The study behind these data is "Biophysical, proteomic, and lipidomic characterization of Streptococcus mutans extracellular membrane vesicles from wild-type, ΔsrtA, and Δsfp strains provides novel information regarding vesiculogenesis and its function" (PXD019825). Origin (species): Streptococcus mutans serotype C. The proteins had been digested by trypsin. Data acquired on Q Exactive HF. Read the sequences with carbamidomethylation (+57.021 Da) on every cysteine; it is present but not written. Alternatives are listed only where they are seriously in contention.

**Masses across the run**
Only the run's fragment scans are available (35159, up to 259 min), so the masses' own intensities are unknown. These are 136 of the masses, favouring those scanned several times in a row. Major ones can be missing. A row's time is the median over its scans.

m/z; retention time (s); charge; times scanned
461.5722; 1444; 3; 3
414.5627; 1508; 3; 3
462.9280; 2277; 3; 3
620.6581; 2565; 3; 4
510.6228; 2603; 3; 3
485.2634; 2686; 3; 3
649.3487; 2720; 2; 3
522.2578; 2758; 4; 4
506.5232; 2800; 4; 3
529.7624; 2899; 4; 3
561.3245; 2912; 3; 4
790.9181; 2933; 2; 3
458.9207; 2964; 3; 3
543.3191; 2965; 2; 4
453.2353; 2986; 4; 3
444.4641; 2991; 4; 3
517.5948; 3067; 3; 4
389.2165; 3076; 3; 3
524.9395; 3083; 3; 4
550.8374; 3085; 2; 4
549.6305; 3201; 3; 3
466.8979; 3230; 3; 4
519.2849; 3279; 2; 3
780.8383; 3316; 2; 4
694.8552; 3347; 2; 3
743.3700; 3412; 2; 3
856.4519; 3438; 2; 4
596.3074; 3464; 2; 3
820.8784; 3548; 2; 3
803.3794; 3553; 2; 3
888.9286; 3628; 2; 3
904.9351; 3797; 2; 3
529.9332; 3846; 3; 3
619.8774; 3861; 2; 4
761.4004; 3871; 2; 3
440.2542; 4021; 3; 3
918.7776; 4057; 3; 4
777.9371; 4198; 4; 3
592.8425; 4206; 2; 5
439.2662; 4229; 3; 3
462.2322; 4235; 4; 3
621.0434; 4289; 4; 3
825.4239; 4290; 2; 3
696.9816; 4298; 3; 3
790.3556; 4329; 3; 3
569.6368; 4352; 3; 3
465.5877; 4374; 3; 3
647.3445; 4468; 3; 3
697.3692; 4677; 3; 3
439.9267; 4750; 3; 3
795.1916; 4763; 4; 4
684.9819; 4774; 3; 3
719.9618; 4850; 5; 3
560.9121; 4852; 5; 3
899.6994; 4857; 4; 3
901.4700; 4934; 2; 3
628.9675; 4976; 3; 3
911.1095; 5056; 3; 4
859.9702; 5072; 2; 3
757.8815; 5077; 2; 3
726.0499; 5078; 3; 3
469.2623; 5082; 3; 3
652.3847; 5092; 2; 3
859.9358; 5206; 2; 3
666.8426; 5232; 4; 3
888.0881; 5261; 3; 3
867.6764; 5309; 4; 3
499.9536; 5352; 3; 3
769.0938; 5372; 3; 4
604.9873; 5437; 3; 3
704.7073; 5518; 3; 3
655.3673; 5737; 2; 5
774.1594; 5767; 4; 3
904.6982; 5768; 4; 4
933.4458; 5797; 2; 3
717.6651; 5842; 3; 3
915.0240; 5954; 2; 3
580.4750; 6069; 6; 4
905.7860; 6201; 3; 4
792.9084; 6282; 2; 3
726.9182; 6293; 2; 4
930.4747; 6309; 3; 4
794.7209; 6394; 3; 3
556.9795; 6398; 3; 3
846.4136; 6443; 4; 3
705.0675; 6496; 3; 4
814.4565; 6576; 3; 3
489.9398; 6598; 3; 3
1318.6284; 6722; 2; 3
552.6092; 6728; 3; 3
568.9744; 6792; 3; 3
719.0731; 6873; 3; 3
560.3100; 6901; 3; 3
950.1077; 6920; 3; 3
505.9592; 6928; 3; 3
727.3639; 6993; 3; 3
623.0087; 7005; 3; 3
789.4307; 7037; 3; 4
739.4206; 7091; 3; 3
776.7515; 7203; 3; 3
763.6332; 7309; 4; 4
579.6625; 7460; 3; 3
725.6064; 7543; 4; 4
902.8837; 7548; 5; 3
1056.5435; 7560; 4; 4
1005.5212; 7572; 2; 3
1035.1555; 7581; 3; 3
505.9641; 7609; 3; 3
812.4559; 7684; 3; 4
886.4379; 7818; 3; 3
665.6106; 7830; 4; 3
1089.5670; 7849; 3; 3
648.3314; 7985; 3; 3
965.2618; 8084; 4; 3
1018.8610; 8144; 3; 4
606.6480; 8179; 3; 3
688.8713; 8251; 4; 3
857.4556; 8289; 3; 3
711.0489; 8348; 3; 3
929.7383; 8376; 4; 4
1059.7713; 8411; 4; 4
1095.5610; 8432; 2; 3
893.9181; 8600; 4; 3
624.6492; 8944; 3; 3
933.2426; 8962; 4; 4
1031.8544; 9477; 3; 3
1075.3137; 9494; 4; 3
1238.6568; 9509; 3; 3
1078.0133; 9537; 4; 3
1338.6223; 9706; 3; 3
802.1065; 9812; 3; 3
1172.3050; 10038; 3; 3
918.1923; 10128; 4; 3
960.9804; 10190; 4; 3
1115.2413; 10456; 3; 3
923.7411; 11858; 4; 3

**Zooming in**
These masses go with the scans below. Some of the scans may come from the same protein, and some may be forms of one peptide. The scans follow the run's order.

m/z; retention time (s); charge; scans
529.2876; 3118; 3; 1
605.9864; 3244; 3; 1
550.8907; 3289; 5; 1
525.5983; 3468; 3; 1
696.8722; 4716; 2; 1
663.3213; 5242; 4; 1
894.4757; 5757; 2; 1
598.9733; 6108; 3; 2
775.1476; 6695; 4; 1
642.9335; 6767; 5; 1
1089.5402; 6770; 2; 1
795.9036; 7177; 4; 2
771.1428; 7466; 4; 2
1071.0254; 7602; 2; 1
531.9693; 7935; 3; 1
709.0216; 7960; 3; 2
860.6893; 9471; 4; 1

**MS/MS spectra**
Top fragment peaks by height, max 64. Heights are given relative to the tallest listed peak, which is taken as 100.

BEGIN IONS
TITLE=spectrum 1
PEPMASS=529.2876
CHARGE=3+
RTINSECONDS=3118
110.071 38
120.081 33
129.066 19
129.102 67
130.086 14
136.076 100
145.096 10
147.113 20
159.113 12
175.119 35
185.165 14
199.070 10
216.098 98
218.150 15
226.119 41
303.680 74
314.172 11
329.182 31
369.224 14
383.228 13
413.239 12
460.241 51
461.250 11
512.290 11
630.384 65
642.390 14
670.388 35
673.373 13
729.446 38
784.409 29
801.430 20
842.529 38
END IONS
Plausible peptides: unknown

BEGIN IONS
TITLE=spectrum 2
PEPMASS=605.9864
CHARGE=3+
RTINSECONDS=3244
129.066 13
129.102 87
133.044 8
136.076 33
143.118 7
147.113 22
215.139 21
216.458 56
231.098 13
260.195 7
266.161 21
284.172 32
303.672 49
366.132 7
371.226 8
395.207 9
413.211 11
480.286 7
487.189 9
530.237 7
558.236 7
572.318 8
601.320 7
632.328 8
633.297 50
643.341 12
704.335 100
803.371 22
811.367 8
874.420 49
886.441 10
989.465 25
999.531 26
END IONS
Plausible peptides:
1) IKEITELDGIAGYEHK [confident, 99%]
Annotation:
  147.113 y1
  284.172 y2
  413.211 y3
  633.297 y5
  704.335 y6
  989.465 y9
  371.226 b3
  999.531 b9
  129.102 y1-H2O
  266.161 y2-H2O
  395.207 y3-H2O
  129.066 int AG
  215.139 int IT
  231.098 int TE
  487.189 int GYEH
  136.076 Y immonium

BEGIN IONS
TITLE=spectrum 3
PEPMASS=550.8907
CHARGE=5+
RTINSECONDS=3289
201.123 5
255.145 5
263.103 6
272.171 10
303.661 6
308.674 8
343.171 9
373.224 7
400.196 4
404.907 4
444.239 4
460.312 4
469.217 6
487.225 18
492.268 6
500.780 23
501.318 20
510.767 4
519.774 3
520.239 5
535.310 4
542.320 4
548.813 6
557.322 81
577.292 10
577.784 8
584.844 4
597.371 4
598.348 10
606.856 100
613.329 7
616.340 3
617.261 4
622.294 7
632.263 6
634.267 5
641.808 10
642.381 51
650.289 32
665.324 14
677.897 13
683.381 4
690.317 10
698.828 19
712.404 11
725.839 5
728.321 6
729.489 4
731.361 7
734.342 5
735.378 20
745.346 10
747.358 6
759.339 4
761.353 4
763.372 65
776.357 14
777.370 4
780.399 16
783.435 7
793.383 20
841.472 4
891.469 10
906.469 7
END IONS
Plausible peptides:
1) MLVLDGYFDEIVINQLPPDFVNAK [unlikely, 35%]
Annotation:
  444.239 y8²⁺
  500.780 y9²⁺
  906.469 y16²⁺
  201.123 y2-NH3
  492.268 y9-NH3²⁺

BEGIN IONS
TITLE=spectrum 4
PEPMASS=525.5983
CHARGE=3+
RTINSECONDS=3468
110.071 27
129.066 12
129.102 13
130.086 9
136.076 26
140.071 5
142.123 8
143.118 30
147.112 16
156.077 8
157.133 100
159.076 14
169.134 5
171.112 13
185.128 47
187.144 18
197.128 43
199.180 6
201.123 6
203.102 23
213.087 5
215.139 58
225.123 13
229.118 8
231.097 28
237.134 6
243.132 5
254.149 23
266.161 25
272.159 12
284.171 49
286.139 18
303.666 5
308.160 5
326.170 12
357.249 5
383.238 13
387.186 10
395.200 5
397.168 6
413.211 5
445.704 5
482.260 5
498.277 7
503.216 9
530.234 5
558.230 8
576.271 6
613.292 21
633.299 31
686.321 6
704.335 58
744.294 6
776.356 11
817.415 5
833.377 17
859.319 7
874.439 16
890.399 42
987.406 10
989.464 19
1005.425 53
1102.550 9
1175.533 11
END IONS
Relative to scan 2, this peptide measures about 241.16 Da lighter. The peaks in common include scan 2's y1, y2, y3, y5, y6 and y9.
Plausible peptides:
1) EITELDGIAGYEHK [probable, 90%]
Annotation:
  147.112 y1
  284.171 y2
  413.211 y3
  576.271 y4
  633.299 y5
  704.335 y6
  817.415 y7
  874.439 y8
  989.464 y9
  1102.550 y10
  243.132 b2
  129.102 y1-H2O
  130.086 y1-NH3
  266.161 y2-H2O
  395.200 y3-H2O
  686.321 y6-H2O
  225.123 b2-H2O
  326.170 b3-H2O
  215.139 a2
  286.139 int LDG
  110.071 H immonium
  136.076 Y immonium

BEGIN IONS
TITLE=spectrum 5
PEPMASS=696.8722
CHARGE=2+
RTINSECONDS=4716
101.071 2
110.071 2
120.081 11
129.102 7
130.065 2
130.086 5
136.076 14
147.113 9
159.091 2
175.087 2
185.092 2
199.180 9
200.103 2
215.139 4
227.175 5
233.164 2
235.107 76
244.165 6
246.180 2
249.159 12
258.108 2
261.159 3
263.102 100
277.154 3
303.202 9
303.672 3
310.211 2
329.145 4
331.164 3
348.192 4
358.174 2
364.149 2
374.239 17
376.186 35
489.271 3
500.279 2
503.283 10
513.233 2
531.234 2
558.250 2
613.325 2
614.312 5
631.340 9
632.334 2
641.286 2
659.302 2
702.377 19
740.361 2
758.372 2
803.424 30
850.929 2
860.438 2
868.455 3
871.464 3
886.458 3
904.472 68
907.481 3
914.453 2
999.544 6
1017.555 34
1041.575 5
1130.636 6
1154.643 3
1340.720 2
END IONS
Plausible peptides:
1) DFLLTTAQEAGVK [confident, 99%]
Annotation:
  147.113 y1
  246.180 y2
  303.202 y3
  374.239 y4
  503.283 y5
  631.340 y6
  702.377 y7
  803.424 y8
  904.472 y9
  1017.555 y10
  1130.636 y11
  263.102 b2
  376.186 b3
  489.271 b4
  129.102 y1-H2O
  130.086 y1-NH3
  613.325 y6-H2O
  614.312 y6-NH3
  886.458 y9-H2O
  999.544 y10-H2O
  500.279 y10-H2O²⁺
  358.174 b3-H2O
  235.107 a2
  348.192 a3
  199.180 int LL-CO
  200.103 int AQ
  215.139 int LT
  227.175 int LL
  233.164 int FL-CO
  258.108 int QE
  261.159 int FL
  329.145 int AQE
  101.071 Q immonium
  120.081 F immonium

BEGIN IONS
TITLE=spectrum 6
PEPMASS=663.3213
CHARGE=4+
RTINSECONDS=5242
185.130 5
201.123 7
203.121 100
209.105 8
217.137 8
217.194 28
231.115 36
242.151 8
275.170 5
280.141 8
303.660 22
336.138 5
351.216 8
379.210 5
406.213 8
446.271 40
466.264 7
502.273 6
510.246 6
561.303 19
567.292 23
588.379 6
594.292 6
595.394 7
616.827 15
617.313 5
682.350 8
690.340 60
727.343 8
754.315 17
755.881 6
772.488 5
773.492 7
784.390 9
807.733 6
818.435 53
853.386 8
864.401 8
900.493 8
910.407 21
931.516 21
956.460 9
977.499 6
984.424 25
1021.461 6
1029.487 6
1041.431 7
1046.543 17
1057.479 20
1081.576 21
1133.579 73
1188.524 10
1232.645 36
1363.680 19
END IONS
Plausible peptides:
1) VMVAAHMDEVGFMVSDIKEDGTLR [confident, 99%]
Annotation:
  446.271 y4
  561.303 y5
  690.340 y6
  818.435 y7
  931.516 y8
  466.264 y8²⁺
  1046.543 y9
  1133.579 y10
  567.292 y10²⁺
  1232.645 y11
  616.827 y11²⁺
  1363.680 y12
  682.350 y12²⁺
  755.881 y13²⁺
  784.390 y14²⁺
  231.115 b2
  984.424 b9
  203.121 a2
  209.105 int AH
  242.151 int VAA
  280.141 int AAH
  336.138 int GFM
  379.210 int VAAH

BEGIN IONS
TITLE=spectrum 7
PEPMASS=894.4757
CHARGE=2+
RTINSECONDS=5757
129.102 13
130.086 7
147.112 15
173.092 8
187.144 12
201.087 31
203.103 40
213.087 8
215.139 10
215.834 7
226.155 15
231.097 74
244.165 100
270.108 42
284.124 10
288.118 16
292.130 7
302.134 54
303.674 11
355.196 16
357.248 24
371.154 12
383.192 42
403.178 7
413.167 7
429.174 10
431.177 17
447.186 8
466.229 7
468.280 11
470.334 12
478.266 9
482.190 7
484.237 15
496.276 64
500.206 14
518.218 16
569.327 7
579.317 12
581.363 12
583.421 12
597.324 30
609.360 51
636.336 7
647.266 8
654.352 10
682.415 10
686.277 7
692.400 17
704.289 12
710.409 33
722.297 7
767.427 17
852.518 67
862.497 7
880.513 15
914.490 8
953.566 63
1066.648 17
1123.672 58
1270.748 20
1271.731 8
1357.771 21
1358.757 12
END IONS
Plausible peptides:
1) TEAESFGITPGDIIIPK [confident, 99%]
Annotation:
  147.112 y1
  244.165 y2
  357.248 y3
  470.334 y4
  583.421 y5
  852.518 y8
  953.566 y9
  1066.648 y10
  1123.672 y11
  1270.748 y12
  1357.771 y13
  231.097 b2
  302.134 b3
  431.177 b4
  722.297 b7
  129.102 y1-H2O
  130.086 y1-NH3
  226.155 y2-H2O
  468.280 y9-H2O²⁺
  213.087 b2-H2O
  284.124 b3-H2O
  413.167 b4-H2O
  647.266 b6-H2O
  704.289 b7-H2O
  203.103 a2
  173.092 int EA-CO
  187.144 int IT-CO
  201.087 int EA
  215.139 int IT
  270.108 int PGD
  288.118 int AES
  292.130 int SFG
  371.154 int TPGD
  383.192 int PGDI
  496.276 int PGDII
  609.360 int PGDIII

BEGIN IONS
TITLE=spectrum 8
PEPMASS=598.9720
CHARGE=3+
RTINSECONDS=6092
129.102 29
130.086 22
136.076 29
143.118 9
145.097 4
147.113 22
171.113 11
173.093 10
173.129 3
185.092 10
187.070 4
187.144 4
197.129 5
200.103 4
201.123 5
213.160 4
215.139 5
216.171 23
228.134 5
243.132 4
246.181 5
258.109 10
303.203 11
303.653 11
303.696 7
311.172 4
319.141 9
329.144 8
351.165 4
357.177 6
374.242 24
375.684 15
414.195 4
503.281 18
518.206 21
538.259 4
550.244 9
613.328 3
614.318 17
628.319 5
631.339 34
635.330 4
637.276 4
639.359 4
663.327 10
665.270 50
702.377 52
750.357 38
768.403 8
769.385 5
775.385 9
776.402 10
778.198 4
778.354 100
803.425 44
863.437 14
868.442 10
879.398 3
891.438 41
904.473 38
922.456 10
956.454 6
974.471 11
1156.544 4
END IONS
Compared with scan 5, this peptide measures about 402.16 Da heavier. Shared peaks include scan 5's y2, y3, y4, y5, y6, y7, y8 and y9. Shifted by that mass: scan 5's b2 to 665.270 (b5 here), b3 to 778.354 (b6 here), b4 to 891.438 (b7 here).
Plausible peptides:
1) DMRDFLLTTAQEAGVK [confident, 99%]
Annotation:
  147.113 y1
  246.181 y2
  303.203 y3
  374.242 y4
  503.281 y5
  631.339 y6
  702.377 y7
  803.425 y8
  904.473 y9
  639.359 y12²⁺
  518.206 b4
  665.270 b5
  778.354 b6
  891.438 b7
  129.102 y1-H2O
  130.086 y1-NH3
  613.328 y6-H2O
  614.318 y6-NH3
  974.471 b8-H2O
  637.276 a5
  750.357 a6
  145.097 int TA-CO
  173.093 int TA
  187.144 int LT-CO
  197.129 int LT-H2O
  200.103 int AQ
  215.139 int LT
  228.134 int AGV
  258.109 int QE
  329.144 int AQE
  357.177 int EAGV
  550.244 int MRDF

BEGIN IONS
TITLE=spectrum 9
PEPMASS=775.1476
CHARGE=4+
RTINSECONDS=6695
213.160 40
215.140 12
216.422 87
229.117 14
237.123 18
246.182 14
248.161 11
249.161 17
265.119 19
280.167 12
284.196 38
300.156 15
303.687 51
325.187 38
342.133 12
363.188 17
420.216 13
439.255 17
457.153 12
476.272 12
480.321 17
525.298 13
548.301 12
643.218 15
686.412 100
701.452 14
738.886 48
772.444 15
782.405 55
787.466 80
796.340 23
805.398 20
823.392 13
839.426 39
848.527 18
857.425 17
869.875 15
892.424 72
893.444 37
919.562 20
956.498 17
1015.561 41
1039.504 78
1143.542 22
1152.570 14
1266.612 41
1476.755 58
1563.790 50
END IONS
Plausible peptides:
1) YIHSHQTLYAM[Oxidation]DDFLQAQAFLQTIVK [probable, 90%]
Annotation:
  246.182 y2
  701.452 y6
  848.527 y7
  919.562 y8
  1143.542 b9
  796.340 b13²⁺
  869.875 b14²⁺
  249.161 a2
Probably mixed in: VLALTIGNPEDDADITPLIDTK (3+, m/z 775.41): b2 213.160, y2 248.161, b3 284.196, y3 363.188, y4 476.272, y9 1015.561

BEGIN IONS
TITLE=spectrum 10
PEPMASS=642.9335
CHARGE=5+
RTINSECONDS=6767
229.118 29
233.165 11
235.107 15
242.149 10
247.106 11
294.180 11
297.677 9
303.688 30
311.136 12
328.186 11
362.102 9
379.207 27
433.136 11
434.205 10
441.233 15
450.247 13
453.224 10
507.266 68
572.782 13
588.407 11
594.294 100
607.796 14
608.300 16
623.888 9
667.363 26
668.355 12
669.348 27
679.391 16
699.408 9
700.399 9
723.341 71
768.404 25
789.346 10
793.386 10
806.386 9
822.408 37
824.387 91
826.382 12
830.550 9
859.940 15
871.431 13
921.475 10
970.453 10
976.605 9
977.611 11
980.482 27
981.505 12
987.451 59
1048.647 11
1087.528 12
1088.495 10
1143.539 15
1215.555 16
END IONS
Plausible peptides:
1) YIHSHQTLYAMDDFLQAQAFLQTIVKK via the M+1 peak [likely, 65%]
2) YIHSHQTLYAMDDFLQAQAFLQ[Deamidated]TIVKK [unlikely, 10%]
3) YIHSHQTLYAMDDFLQ[Deamidated]AQAFLQTIVKK [unlikely, 5%]
Annotation under the best match:
  588.407 y5
  976.605 y8
  623.888 y11²⁺
  434.205 b7²⁺
  980.482 b8
  1143.539 b9
  607.796 b10²⁺
  679.391 y12-NH3²⁺
  608.300 b10²⁺ iso1
  977.611 y8 iso1

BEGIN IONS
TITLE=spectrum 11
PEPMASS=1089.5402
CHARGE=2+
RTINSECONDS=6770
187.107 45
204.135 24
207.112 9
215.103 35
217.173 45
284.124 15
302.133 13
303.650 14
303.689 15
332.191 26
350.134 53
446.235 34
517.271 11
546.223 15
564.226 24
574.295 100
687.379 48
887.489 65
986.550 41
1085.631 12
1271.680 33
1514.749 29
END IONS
Plausible peptides: not identified

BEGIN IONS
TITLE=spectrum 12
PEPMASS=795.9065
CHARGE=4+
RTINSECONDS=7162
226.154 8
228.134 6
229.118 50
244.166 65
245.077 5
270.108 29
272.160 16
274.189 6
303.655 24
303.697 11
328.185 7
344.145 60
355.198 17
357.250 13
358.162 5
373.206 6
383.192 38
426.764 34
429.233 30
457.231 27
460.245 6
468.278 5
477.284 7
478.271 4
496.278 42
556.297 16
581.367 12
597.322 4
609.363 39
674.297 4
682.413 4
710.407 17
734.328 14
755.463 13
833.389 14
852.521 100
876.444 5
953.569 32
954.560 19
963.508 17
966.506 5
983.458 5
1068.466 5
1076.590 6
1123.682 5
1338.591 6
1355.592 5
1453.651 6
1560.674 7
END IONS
Against scan 7, this peptide measures about 1392.66 Da heavier. Shared peaks include scan 7's y2, y3, y8, y9 and y11.
Plausible peptides:
1) VEDIVFDGGFADKTEAESFGITPGDIIIPK [probable, 90%]
Annotation:
  244.166 y2
  357.250 y3
  755.463 y7
  852.521 y8
  426.764 y8²⁺
  953.569 y9
  477.284 y9²⁺
  1123.682 y11
  229.118 b2
  344.145 b3
  457.231 b4
  556.297 b5
  226.154 y2-H2O
  468.278 y9-H2O²⁺
  429.233 a4
  245.077 int ED
  270.108 int PGD
  272.160 int GIT
  328.185 int DIV
  358.162 int EDI
  383.192 int PGDI
  496.278 int PGDII
  609.363 int PGDIII

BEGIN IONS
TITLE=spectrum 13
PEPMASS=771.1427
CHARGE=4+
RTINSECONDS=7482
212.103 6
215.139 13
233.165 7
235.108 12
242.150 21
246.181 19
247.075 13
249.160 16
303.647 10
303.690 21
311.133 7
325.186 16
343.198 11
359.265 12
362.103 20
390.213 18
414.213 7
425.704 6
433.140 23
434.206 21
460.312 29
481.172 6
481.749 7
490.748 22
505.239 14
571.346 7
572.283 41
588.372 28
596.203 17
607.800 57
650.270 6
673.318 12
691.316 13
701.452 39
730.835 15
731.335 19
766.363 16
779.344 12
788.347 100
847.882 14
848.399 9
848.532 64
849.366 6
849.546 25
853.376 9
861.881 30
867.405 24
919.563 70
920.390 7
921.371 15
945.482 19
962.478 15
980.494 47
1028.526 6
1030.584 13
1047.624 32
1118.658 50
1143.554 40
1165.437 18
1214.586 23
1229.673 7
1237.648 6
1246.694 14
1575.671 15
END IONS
Relative to scan 9, the neutral mass is about 16.02 Da lighter. Recurring here: scan 9's b9, y2, y6, y7 and y8. Moved by the same mass, divided by the ion's charge: that scan's b13²⁺ to 788.347, b14²⁺ to 861.881.
Plausible peptides:
1) YIHSHQTLYAMDDFLQAQAFLQTIVK [confident, 99%]
Annotation:
  246.181 y2
  359.265 y3
  460.312 y4
  588.372 y5
  701.452 y6
  848.532 y7
  919.563 y8
  1047.624 y9
  1118.658 y10
  414.213 b3
  766.363 b6
  867.405 b7
  434.206 b7²⁺
  980.494 b8
  490.748 b8²⁺
  1143.554 b9
  572.283 b9²⁺
  1214.586 b10
  607.800 b10²⁺
  673.318 b11²⁺
  730.835 b12²⁺
  1575.671 b13
  788.347 b13²⁺
  861.881 b14²⁺
  571.346 y5-NH3
  1030.584 y9-NH3
  1229.673 y11-NH3
  962.478 b8-H2O
  481.749 b8-H2O²⁺
  779.344 b13-H2O²⁺
  853.376 b14-NH3²⁺
  249.160 a2
  215.139 int TL
  235.108 int YA
  242.150 int LQ
  247.075 int MD
  325.186 int QTL-H2O
  343.198 int QTL
  362.103 int MDD
  433.140 int AMDD
  481.172 int YAMD
  731.335 b12²⁺ iso1

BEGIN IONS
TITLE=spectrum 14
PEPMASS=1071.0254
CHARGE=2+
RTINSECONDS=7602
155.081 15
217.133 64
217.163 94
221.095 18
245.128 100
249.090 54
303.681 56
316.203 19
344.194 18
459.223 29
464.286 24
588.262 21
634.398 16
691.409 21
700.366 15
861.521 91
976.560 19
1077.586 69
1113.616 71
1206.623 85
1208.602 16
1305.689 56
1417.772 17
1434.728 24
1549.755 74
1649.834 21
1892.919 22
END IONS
Plausible peptides:
1) M[Oxidation]TPFVDEVETDGLGGLFGIK [confident, 99%]
Annotation:
  464.286 y4
  634.398 y6
  691.409 y7
  861.521 y9
  976.560 y10
  1077.586 y11
  1206.623 y12
  1305.689 y13
  1434.728 y14
  1549.755 y15
  1892.919 y18
  249.090 b2
  221.095 a2
  217.133 int PF-CO
  245.128 int PF
  344.194 int PFV
  459.223 int PFVD
  588.262 int PFVDE

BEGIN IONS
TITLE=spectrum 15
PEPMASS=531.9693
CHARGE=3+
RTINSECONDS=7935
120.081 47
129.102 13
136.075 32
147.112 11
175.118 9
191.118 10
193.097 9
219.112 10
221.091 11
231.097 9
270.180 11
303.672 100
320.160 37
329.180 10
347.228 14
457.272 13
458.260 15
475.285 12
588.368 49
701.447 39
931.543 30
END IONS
Plausible peptides:
1) YGVLMVTELLQSLK [confident, 99%]
Annotation:
  147.112 y1
  347.228 y3
  475.285 y4
  588.368 y5
  701.447 y6
  931.543 y8
  221.091 b2
  320.160 b3
  129.102 y1-H2O
  457.272 y4-H2O
  458.260 y4-NH3
  193.097 a2
  231.097 int TE
  270.180 int GVL
  329.180 int LQS
  136.075 Y immonium

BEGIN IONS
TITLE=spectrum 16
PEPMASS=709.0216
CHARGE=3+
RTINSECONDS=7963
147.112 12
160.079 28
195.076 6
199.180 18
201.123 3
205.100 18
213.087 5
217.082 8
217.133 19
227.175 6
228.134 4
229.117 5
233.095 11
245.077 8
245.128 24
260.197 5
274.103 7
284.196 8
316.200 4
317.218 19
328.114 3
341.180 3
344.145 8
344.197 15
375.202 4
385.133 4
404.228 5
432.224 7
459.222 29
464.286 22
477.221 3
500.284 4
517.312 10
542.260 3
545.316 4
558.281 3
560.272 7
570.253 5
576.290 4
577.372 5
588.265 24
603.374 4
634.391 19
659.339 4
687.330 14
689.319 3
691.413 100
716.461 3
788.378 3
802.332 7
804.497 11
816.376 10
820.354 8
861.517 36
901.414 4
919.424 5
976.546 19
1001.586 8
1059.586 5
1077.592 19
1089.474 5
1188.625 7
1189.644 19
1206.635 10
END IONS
Compared with scan 14, this peptide measures about 15.99 Da lighter. Recurring here: that scan's y4, y6, y7, y9, y10, y11 and y12. Moved by the same mass: scan 14's b2 to 233.095.
Plausible peptides:
1) MTPFVDEVETDGLGGLFGIK [confident, 99%]
Annotation:
  147.112 y1
  260.197 y2
  317.218 y3
  464.286 y4
  577.372 y5
  634.391 y6
  691.413 y7
  804.497 y8
  861.517 y9
  976.546 y10
  1077.592 y11
  1206.635 y12
  233.095 b2
  477.221 b4
  576.290 b5
  820.354 b7
  919.424 b8
  1059.586 y11-H2O
  1188.625 y12-H2O
  901.414 b8-H2O
  205.100 a2
  201.123 int EV-CO
  217.082 int TD
  217.133 int PF-CO
  228.134 int GLG
  229.117 int EV
  245.077 int DE
  245.128 int PF
  274.103 int TDG
  344.145 int VDE
  344.197 int PFV
  375.202 int GGLF
  459.222 int PFVD
  588.265 int PFVDE
  687.330 int PFVDEV
Probably mixed in: ILGMGDLLTLIEK (2+, m/z 708.41): b2 227.175, b3 284.196, y5 603.374, y9 1001.586, y11 1189.644

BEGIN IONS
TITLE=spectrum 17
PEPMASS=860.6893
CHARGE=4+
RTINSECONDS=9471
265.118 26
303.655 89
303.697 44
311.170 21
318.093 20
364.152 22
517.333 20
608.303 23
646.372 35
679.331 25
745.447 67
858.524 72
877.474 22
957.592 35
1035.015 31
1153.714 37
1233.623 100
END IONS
Plausible peptides: not identified

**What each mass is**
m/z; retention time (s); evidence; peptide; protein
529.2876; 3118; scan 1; no label; -
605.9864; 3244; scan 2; IKEITELDGIAGYEHK; pepA
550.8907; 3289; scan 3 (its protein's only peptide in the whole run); MLVLDGYFDEIVINQLPPDFVNAK (only a guess); histidine kinase (A0AAX1K1F4), if the peptide is right (rests on one peptide)
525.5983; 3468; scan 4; EITELDGIAGYEHK; pepA
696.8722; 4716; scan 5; DFLLTTAQEAGVK; pepA
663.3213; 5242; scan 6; VMVAAHMDEVGFMVSDIKEDGTLR; pepA
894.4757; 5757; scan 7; TEAESFGITPGDIIIPK; pepA
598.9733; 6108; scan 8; DMRDFLLTTAQEAGVK; pepA
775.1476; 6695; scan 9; YIHSHQTLYAM[Oxidation]DDFLQAQAFLQTIVK; pepA
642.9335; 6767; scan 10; YIHSHQTLYAMDDFLQAQAFLQTIVKK via the M+1 peak (uncertain); pepA, if the peptide is right
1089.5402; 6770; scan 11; no label; -
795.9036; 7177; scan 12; VEDIVFDGGFADKTEAESFGITPGDIIIPK; pepA
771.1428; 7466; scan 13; YIHSHQTLYAMDDFLQAQAFLQTIVK; pepA
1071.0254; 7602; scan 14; M[Oxidation]TPFVDEVETDGLGGLFGIK; pepA
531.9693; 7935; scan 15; YGVLMVTELLQSLK; pepA
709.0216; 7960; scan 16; MTPFVDEVETDGLGGLFGIK; pepA
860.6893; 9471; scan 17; no label; -

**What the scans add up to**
- Scans 2, 4, 5, 6, 7, 8, 9, 12, 13, 14, 15 and 16: 10 peptides of Glutamyl aminopeptidase (pepA, A0AAX1K2Q9). These scans cover residues 8-23, 32-51, 61-84, 135-164, 185-198, 269-284 and 317-342 of its 355 residues. Scan 10 may belong here too.